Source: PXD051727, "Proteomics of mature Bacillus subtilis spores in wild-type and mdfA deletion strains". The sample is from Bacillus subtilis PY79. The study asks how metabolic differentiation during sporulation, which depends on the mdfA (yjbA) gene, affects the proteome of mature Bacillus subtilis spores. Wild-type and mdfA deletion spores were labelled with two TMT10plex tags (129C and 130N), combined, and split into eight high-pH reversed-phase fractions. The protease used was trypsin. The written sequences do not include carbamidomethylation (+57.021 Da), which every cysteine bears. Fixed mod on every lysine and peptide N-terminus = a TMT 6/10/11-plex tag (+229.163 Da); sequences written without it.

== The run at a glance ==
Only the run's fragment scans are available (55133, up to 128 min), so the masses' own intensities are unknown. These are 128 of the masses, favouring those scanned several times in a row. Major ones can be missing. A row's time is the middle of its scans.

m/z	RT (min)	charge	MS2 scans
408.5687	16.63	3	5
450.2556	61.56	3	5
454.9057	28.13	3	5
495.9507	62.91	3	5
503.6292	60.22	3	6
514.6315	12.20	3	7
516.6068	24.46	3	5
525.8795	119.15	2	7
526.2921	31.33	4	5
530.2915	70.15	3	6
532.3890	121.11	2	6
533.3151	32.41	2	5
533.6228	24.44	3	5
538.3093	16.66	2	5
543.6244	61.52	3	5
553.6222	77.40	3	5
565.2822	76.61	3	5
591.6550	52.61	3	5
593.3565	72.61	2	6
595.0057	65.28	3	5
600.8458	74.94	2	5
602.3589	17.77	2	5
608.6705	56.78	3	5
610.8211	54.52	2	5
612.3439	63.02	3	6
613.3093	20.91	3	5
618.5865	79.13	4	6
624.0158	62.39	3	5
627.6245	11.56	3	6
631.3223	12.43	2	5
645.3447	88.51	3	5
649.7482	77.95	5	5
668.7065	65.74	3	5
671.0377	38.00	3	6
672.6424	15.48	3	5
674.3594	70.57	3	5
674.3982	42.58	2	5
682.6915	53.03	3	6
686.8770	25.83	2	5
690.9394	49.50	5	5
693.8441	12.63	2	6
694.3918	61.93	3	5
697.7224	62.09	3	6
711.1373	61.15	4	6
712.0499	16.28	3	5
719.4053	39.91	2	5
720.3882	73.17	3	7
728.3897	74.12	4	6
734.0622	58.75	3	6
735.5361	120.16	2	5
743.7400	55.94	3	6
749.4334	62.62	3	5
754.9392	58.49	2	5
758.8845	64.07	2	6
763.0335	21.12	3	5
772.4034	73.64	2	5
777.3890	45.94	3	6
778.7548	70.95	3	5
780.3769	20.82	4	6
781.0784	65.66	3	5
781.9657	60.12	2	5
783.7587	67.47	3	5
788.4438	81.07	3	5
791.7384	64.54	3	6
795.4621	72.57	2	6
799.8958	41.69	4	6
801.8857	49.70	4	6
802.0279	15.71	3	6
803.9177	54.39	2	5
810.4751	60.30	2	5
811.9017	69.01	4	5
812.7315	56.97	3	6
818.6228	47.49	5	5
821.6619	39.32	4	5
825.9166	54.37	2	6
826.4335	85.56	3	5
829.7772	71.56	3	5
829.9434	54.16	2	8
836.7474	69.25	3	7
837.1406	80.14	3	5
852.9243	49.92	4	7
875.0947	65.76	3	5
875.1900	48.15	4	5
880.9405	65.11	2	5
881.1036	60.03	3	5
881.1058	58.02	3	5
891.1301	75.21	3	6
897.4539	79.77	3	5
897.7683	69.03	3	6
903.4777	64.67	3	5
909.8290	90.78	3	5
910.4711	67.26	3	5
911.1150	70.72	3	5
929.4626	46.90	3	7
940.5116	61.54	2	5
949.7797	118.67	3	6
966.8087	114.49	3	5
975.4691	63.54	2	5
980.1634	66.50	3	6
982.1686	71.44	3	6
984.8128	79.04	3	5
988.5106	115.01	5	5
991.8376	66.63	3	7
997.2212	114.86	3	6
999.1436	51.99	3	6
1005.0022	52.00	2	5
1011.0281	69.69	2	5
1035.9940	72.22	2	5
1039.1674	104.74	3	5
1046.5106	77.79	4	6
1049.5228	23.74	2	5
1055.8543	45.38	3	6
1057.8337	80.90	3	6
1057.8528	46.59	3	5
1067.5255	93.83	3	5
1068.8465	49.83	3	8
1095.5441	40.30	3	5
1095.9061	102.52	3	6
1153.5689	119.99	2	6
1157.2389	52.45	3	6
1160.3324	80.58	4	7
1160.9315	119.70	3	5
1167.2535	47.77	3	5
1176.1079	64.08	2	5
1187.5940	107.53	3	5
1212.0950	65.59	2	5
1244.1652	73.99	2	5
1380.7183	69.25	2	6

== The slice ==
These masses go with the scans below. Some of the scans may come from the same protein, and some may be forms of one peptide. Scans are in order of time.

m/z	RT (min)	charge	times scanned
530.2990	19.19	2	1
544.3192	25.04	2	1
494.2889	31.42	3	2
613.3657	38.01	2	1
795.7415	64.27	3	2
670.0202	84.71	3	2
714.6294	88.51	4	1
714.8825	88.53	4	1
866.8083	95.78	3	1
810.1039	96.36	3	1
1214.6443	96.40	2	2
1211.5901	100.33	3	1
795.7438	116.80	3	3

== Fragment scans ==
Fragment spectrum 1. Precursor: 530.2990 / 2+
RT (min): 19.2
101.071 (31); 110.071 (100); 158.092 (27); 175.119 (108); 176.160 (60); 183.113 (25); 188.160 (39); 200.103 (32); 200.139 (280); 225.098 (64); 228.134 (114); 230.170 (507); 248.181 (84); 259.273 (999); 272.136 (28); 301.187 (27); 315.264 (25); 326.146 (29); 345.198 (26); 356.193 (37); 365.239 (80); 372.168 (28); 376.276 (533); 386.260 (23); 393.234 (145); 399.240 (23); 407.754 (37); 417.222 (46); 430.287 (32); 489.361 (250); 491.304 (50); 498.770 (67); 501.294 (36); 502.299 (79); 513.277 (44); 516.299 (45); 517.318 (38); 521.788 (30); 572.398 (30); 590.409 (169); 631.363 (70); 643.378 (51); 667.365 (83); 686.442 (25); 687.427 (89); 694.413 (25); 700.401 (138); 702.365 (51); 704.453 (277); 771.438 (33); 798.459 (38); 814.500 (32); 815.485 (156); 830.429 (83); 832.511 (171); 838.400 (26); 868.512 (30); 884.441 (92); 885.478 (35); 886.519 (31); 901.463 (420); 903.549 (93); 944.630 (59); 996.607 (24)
Peak labels:
whole tag 230.170
b1 393.234
b4 700.401
y1 175.119
imm. H 110.071
y6 667.365
a1 365.239
a2 502.299
b3 643.378
y4 417.222
y5-NH3 513.277
b6 885.478
b5 771.438
precursor-NH3²⁺ 521.788
y2-NH3 272.136
y1-NH3 158.092
Putative IDs:
1. YHLGANR: very high

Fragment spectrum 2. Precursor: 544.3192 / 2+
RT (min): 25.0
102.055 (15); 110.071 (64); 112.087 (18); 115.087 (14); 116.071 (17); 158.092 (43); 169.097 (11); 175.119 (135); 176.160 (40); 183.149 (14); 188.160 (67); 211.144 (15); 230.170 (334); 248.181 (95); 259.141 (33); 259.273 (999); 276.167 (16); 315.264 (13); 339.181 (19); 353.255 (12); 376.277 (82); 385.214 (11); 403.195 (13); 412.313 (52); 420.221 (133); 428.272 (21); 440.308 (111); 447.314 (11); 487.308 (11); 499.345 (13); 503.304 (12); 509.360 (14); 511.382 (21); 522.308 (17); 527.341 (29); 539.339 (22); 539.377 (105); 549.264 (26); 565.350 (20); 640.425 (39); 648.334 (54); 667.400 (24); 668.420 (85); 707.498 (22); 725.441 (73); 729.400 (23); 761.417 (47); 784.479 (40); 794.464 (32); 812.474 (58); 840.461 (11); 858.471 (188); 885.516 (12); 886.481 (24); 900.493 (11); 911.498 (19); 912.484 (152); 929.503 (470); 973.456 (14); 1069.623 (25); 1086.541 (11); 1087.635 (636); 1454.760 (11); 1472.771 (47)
Peak labels:
precursor 1087.635
whole tag 230.170
y1 175.119
y4 420.221
b2 440.308
b3 539.377
b4 668.420
b5 725.441
b6 812.474
y6 648.334
a2 412.313
y7 761.417
y1-NH3 158.092
a6 784.479
a4 640.425
y2-NH3 259.141
b6-H2O 794.464
y5 549.264
a3 511.382
imm. R-NH3 112.087
y2 276.167
imm. E 102.055
y4-NH3 403.195
Putative IDs:
1. PIVEGSTR: very high

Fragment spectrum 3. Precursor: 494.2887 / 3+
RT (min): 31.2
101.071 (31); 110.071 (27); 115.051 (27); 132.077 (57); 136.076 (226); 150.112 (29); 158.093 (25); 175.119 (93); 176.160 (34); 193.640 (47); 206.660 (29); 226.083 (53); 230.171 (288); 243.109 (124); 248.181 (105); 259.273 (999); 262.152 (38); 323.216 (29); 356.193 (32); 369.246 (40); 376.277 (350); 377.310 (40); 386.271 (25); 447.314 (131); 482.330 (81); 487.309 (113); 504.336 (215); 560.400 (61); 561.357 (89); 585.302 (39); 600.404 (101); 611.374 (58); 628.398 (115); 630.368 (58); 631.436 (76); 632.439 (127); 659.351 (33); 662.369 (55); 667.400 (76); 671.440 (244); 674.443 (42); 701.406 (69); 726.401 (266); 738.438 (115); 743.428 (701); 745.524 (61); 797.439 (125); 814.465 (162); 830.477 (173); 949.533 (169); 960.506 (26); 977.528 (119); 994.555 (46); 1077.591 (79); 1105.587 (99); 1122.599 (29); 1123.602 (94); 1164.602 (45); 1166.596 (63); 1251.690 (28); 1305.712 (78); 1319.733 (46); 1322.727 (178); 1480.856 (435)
Peak labels:
b4 743.428
precursor 1480.856
y1 376.277
whole tag 230.171
b4-NH3 726.401
imm. Y 136.076
y2 504.336
a6 949.533
b5 814.465
b5-NH3 797.439
b6 977.528
y4 738.438
b3 628.398
y2-NH3 487.309
a3 600.404
b7 1105.587
b2-NH3 482.330
a7 1077.591
y3 667.400
b3-NH3 611.374
b1²⁺ 193.640
imm. Q 101.071
b6-NH3 960.506
b1 386.271
Putative IDs:
1. RIEDAYQK: very high

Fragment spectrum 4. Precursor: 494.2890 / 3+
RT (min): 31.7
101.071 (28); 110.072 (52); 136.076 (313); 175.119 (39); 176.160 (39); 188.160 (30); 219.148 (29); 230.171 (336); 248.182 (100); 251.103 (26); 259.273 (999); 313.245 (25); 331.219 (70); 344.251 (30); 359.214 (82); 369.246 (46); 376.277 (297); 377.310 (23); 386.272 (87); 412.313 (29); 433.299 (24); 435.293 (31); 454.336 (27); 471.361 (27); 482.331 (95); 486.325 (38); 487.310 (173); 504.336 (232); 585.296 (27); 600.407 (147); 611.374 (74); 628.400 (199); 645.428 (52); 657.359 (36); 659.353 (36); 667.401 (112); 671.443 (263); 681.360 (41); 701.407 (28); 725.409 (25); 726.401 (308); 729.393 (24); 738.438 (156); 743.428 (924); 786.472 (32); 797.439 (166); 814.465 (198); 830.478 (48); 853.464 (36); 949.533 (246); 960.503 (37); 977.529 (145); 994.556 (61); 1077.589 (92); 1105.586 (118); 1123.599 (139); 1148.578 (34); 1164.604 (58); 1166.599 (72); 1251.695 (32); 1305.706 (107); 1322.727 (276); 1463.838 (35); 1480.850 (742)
Same precursor as scan 3. Shared peaks include that scan's b4, b5, b6, b7, y1, y2, y3 and y4.
Peak labels:
b4 743.428
precursor 1480.850
whole tag 230.171
imm. Y 136.076
b4-NH3 726.401
y1 376.277
a6 949.533
y2 504.336
b3 628.400
b5 814.465
y2-NH3 487.310
b5-NH3 797.439
y4 738.438
a3 600.407
b6 977.529
b7 1105.586
y3 667.401
b2-NH3 482.331
y7-H2O 1077.589
b1 386.272
b3-NH3 611.374
y2-H2O 486.325
b6-NH3 960.503
y5 853.464
a5 786.472
imm. Q 101.071
a2 471.361
Putative IDs:
1. RIEDAYQK: very high

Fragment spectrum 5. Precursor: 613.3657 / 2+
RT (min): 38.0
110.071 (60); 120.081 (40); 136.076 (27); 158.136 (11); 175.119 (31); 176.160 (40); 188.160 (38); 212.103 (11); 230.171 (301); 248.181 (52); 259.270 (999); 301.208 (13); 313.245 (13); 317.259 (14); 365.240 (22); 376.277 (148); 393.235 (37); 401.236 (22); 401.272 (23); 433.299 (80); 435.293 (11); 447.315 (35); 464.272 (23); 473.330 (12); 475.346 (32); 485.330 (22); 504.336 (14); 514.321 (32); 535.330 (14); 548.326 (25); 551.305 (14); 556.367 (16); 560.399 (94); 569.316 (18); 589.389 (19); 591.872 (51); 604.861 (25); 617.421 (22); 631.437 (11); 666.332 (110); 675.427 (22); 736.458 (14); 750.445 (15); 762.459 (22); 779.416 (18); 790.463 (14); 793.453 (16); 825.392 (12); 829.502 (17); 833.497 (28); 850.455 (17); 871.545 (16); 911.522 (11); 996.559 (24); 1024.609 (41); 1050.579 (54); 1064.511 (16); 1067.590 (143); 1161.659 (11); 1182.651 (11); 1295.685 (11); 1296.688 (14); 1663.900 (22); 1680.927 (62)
Peak labels:
whole tag 230.171
y1 376.277
b4 666.332
y3 560.399
b1 393.235
y2 447.315
y6 833.497
imm. Y 136.076
b2 464.272
y5 762.459
a1 365.240
y4 675.427
b5 779.416
b6 850.455
b3 551.305
Putative IDs:
1. YASDLAK: very high

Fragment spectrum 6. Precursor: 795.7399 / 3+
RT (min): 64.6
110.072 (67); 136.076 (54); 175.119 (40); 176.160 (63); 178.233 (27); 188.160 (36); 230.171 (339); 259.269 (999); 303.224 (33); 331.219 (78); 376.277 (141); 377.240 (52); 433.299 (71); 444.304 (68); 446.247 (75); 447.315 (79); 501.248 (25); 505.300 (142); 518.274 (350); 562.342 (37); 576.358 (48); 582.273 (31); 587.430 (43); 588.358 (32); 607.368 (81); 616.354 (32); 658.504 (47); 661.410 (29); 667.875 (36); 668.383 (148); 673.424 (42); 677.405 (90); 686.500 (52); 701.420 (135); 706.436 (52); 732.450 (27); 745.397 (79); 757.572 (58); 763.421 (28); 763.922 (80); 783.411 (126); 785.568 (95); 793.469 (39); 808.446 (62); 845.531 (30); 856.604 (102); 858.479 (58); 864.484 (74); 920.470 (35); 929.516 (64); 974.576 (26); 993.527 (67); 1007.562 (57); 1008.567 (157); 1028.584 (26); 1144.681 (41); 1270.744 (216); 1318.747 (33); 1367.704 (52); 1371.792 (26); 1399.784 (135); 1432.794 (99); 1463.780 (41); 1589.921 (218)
Peak labels:
whole tag 230.171
y3 668.383
b2 505.300
y1 376.277
b4 701.420
y4 783.411
b5 864.484
imm. H 110.072
b6 993.527
imm. Y 136.076
b1 377.240
a4 673.424
y5 920.470
Putative IDs:
1. FQPVYEQSGLSHDYEK: very high
Further peaks fit a co-eluting peptide: TDGIELAVEGK (2+, m/z 795.46): y2 433.299, b2 446.247, y3 562.342, b4 616.354, y4 661.410, y5 732.450, b5 745.397, y6 845.531, b6 858.479, b7 929.516, y7 974.576, b8 1028.584, y9 1144.681

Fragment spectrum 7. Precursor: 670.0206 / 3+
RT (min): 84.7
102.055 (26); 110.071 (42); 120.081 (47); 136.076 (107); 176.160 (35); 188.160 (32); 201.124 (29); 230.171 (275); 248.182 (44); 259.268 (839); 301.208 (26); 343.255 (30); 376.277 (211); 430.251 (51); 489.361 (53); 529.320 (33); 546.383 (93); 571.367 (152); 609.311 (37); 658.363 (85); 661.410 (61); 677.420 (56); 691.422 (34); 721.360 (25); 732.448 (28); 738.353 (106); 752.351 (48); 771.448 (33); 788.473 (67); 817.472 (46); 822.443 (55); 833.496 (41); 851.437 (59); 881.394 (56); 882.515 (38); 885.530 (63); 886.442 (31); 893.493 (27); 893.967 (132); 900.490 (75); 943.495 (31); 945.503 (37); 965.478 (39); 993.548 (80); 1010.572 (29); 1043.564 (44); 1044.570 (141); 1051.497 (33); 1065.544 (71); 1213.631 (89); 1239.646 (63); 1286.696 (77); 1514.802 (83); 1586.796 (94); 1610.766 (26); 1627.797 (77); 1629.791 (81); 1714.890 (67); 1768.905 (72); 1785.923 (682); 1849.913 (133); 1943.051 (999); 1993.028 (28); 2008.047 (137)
Peak labels:
whole tag 230.171
y1 376.277
y5 788.473
y6 885.530
b5 881.394
y2 489.361
b4 752.351
imm. F 120.081
y4 691.422
y5-NH3 771.448
b7 1051.497
imm. E 102.055
Putative IDs:
1. EMFDELGAPPSDIK selected as M+1: high

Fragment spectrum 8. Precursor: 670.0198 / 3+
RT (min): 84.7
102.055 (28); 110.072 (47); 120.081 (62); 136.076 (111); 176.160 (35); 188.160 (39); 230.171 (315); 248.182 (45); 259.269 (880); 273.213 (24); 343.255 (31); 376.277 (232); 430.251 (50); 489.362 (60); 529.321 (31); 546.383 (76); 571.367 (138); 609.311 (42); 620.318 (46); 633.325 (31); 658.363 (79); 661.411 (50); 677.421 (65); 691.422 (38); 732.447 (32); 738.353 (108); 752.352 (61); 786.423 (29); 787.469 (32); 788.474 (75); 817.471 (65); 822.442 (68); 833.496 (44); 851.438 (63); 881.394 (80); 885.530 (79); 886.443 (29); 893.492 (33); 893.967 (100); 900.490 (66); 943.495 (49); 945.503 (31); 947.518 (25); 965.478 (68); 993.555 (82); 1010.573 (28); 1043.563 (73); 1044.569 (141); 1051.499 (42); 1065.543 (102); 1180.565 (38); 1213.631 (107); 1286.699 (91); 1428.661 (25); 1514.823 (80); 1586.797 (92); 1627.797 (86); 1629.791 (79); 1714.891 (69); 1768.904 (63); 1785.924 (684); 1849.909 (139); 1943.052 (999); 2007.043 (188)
Peak labels:
whole tag 230.171
y1 376.277
b5 881.394
y6 885.530
y5 788.474
imm. F 120.081
b4 752.352
y2 489.362
b7 1051.499
y4 691.422
imm. E 102.055
Putative IDs:
1. EMFDELGAPPSDIK selected as M+1: high

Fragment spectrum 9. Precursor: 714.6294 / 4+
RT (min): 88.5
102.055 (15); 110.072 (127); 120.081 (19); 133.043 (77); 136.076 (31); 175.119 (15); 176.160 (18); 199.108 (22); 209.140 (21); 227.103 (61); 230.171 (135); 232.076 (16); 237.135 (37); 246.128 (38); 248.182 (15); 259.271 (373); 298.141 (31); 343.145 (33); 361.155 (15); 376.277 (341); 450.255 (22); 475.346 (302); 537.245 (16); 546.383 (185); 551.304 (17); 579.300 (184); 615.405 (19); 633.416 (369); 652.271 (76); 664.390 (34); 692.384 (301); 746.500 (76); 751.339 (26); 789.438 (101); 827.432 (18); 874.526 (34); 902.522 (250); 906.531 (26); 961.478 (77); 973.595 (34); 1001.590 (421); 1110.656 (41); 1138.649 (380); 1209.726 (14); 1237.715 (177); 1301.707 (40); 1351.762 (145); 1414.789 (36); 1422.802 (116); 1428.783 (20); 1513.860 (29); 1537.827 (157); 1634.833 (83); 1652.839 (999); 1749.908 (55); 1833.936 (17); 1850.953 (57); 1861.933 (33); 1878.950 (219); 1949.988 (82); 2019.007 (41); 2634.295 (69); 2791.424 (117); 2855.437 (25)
Peak labels:
b7 1001.590
b8 1138.649
y4 633.416
y1 376.277
y2 475.346
b4 692.384
b6 902.522
b15 1878.950
y3 546.383
b3 579.300
b9 1237.715
b12 1537.827
b10 1351.762
whole tag 230.171
imm. H 110.072
b11 1422.802
b5 789.438
b13-H2O 1634.833
b16 1949.988
imm. C(cam) 133.043
y5 746.500
int(PE) 227.103
a15 1850.953
b14 1749.908
a8 1110.656
int(VH) 237.135
a6 874.526
a4 664.390
a7 973.595
int(CLS-H2O) 343.145
b15-NH3 1861.933
imm. Y 136.076
int(PEA) 298.141
y6 906.531
b2 450.255
int(PE-CO) 199.108
int(VH-CO) 209.140
y4-H2O 615.405
a3 551.304
int(AC) 232.076
int(CLS) 361.155
imm. E 102.055
a9 1209.726
Putative IDs:
1. GYEIPIVHVNADDPEACLSAVK: very high

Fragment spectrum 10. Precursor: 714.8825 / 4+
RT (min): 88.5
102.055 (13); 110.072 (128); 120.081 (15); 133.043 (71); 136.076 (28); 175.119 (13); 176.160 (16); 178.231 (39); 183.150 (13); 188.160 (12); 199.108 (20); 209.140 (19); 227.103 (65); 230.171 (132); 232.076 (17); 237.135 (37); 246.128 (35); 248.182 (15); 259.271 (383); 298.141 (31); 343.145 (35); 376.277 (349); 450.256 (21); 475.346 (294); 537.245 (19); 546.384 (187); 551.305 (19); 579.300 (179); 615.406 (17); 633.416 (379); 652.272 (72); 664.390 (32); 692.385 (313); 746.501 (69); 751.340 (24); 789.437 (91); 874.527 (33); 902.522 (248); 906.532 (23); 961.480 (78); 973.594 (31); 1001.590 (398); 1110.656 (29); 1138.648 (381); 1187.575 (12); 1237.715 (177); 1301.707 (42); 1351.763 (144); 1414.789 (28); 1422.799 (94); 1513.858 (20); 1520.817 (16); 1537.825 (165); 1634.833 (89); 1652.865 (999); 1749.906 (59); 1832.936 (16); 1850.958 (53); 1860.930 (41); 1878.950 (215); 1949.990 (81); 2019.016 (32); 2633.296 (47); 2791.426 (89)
Peak labels:
b13 1652.865
b7 1001.590
b8 1138.648
y4 633.416
y1 376.277
b4 692.385
y2 475.346
b6 902.522
b15 1878.950
y3 546.384
b3 579.300
b9 1237.715
b12 1537.825
b10 1351.763
whole tag 230.171
imm. H 110.072
b11 1422.799
b5 789.437
b13-H2O 1634.833
b16 1949.990
imm. C(cam) 133.043
y5 746.501
int(PE) 227.103
b14 1749.906
a15 1850.958
b15-H2O 1860.930
int(VH) 237.135
a6 874.527
a4 664.390
a7 973.594
int(PEA) 298.141
a8 1110.656
imm. Y 136.076
y6 906.532
b2 450.256
int(PE-CO) 199.108
a3 551.305
int(VH-CO) 209.140
y4-H2O 615.406
int(AC) 232.076
imm. E 102.055
Putative IDs:
1. GYEIPIVHVNADDPEACLSAVK selected as M+1: very high

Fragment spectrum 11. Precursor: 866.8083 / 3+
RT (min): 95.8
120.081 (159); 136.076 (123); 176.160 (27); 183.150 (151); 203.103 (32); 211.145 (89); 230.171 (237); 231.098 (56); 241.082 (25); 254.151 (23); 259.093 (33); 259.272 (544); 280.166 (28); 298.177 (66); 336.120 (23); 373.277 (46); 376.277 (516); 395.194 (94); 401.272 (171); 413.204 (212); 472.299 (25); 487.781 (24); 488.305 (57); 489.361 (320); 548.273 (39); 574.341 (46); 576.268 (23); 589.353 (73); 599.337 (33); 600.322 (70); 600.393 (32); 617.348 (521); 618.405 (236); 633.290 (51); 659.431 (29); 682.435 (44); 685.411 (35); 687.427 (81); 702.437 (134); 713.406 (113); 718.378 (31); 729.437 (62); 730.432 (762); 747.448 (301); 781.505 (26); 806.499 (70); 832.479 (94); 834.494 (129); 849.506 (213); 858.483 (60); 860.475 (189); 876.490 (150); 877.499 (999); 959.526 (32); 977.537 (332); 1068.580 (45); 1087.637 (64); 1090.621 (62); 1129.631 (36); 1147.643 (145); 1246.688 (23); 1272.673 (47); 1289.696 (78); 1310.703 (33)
Peak labels: nothing assigned
Putative IDs: unknown

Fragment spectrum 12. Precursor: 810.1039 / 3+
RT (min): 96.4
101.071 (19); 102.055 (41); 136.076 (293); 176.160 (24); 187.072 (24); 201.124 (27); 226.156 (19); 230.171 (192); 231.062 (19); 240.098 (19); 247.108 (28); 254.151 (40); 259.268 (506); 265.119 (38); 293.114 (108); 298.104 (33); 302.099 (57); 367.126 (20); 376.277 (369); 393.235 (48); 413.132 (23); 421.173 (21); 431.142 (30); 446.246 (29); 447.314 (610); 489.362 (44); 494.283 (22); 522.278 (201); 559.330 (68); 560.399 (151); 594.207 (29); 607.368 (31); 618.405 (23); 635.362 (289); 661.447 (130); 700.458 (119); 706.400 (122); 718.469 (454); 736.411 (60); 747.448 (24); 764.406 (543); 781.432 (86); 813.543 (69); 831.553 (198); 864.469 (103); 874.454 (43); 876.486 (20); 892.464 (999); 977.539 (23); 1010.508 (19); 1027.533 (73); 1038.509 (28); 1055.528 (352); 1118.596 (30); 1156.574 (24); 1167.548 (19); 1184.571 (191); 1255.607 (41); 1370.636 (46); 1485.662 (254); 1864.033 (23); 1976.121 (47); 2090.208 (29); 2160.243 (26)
Peak labels:
y1 376.277
imm. Y 136.076
whole tag 230.171
b4 706.400
b3 559.330
y2 489.362
imm. E 102.055
b8 1118.596
b2 446.246
y4 747.448
y6 977.539
y3 618.405
y5 876.486
Putative IDs:
1. SELFPLSDYGLTEEEIK: high

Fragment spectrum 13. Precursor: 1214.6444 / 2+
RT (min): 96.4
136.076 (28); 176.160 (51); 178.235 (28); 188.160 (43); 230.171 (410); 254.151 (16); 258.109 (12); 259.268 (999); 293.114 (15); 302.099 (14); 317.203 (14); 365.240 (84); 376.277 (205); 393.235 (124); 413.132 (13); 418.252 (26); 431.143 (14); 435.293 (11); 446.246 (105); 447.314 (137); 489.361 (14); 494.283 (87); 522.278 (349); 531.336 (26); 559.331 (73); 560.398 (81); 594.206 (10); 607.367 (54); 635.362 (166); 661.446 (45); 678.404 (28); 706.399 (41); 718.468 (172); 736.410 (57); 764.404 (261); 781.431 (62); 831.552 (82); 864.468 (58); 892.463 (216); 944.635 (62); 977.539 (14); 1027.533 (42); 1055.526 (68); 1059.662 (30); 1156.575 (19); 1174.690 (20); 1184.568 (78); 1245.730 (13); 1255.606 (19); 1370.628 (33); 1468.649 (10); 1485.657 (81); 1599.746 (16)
The same neutral mass as scan 12, at another charge and at about the same time. Recurring here: scan 12's b2, b3, b4, y1, y2 and y6.
Peak labels:
whole tag 230.171
y1 376.277
b2 446.246
b3 559.331
b4 706.399
a4 678.404
imm. Y 136.076
a2 418.252
a3 531.336
y6 977.539
b1 317.203
y2 489.361
Putative IDs:
1. SELFPLSDYGLTEEEIK: high

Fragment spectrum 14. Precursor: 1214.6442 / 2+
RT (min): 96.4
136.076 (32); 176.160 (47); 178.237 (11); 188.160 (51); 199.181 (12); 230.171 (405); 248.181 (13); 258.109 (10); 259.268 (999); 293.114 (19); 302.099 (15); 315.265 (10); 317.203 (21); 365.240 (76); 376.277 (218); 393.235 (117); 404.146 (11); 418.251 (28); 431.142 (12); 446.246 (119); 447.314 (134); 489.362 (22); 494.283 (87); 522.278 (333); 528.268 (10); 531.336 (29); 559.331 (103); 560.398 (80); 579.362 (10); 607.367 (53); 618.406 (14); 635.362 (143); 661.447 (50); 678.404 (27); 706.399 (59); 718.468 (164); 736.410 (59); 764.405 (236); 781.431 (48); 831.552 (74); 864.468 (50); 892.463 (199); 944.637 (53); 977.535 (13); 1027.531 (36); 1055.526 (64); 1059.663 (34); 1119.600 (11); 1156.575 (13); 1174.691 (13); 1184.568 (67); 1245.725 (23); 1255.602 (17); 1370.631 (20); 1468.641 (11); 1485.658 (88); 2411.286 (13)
The same precursor as scan 13 and at about the same time. Shared peaks include scan 13's b1, b2, b3, b4, y1, y2 and y6.
Peak labels:
whole tag 230.171
y1 376.277
b2 446.246
b3 559.331
b4 706.399
imm. Y 136.076
a3 531.336
a2 418.251
a4 678.404
y2 489.362
b1 317.203
y3 618.406
y6 977.535
Putative IDs:
1. SELFPLSDYGLTEEEIK: high

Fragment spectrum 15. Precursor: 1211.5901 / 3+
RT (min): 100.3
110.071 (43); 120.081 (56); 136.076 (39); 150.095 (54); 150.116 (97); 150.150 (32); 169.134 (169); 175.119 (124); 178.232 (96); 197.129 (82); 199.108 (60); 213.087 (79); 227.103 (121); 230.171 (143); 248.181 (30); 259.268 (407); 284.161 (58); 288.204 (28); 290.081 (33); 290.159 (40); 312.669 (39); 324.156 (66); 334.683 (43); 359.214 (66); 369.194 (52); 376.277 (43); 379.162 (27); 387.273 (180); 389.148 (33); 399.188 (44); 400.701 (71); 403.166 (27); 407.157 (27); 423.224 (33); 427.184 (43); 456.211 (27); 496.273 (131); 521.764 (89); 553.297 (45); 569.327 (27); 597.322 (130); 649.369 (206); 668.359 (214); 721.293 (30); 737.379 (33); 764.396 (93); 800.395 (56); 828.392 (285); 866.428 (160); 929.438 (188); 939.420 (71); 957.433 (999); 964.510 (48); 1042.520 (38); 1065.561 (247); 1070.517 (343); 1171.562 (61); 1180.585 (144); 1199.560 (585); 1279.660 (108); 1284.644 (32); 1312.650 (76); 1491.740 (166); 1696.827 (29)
Peak labels:
b6 957.433
b8 1199.560
b7 1070.517
b5 828.392
y9 1065.561
b4 668.359
y5 649.369
a6 929.438
y3 387.273
int(PV-CO) 169.134
y13 1491.740
y10 1180.585
whole tag 230.171
b2 496.273
b3 597.322
y1 175.119
int(PE) 227.103
y11 1279.660
y6 764.396
int(PV) 197.129
int(PD) 213.087
b9 1312.650
b6-H2O 939.420
int(PEP) 324.156
b1 359.214
a8 1171.562
int(PE-CO) 199.108
int(PVS) 284.161
imm. F 120.081
a5 800.395
y8 964.510
b4²⁺ 334.683
int(PDVD) 427.184
imm. H 110.071
b3-H2O²⁺ 290.159
a7 1042.520
int(PEPV) 423.224
int(CE) 290.081
a9 1284.644
y2 288.204
a3 569.327
int(CEI) 403.166
Putative IDs:
1. EHTACEIELPEPVSNGFPDVDTSIDFDVLR selected as M+2: moderate
2. EHTACEIELPEPVSN[+0.9840]GFPDVDTSIDFDVLR selected as M+1: very low
The 1 Da shift has two readings: isotope or deamidation.

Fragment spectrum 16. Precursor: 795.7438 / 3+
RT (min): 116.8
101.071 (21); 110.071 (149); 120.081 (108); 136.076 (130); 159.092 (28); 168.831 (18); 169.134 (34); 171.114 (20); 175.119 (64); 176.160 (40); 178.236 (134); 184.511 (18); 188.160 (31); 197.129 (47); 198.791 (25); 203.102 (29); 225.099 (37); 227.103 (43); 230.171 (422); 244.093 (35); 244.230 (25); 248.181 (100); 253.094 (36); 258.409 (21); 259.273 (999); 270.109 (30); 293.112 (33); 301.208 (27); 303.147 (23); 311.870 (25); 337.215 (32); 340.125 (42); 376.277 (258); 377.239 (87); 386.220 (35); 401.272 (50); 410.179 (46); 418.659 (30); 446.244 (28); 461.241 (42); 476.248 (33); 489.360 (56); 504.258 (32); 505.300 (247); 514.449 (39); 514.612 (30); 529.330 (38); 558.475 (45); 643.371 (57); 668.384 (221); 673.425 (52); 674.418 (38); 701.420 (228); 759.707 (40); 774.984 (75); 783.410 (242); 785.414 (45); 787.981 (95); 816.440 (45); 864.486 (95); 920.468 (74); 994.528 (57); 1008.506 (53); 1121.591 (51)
The same precursor as scan 6, but 52 min later. Recurring here: that scan's b1, b2, b4, b5, y1, y3, y4 and y5.
Peak labels:
whole tag 230.171
y1 376.277
b2 505.300
y4 783.410
b4 701.420
y3 668.384
imm. H 110.071
imm. Y 136.076
imm. F 120.081
b5 864.486
b1 377.239
y5 920.468
a4 673.425
b7 1121.591
int(SHD) 340.125
y6²⁺ 504.258
imm. Q 101.071
Putative IDs:
1. FQPVYEQSGLSHDYEK: very high

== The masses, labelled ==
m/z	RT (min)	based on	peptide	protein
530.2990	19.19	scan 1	YHLGANR	odhA
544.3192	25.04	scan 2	PIVEGSTR	odhA
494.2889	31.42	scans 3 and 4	RIEDAYQK	odhA
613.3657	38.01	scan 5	YASDLAK	odhA
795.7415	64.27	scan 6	FQPVYEQSGLSHDYEK	odhA
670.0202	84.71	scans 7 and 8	EMFDELGAPPSDIK selected as M+1	odhA
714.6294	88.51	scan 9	GYEIPIVHVNADDPEACLSAVK	odhA
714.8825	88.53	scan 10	GYEIPIVHVNADDPEACLSAVK selected as M+1	odhA
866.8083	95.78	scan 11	unknown	-
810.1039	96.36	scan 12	SELFPLSDYGLTEEEIK	odhA
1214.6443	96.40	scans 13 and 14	SELFPLSDYGLTEEEIK	odhA
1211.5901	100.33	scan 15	EHTACEIELPEPVSNGFPDVDTSIDFDVLR selected as M+2 (uncertain)	odhA
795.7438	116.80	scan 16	FQPVYEQSGLSHDYEK	odhA

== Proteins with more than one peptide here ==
- Scans 1, 2, 3, 4, 5, 6, 7, 8, 9, 10, 12, 13, 14, 15 and 16: 9 peptides of 2-oxoglutarate dehydrogenase E1 component (odhA, P23129). These scans cover residues 43-56, 105-121, 297-303, 329-336, 412-440, 517-524, 530-559 and 806-821 of its 944 residues.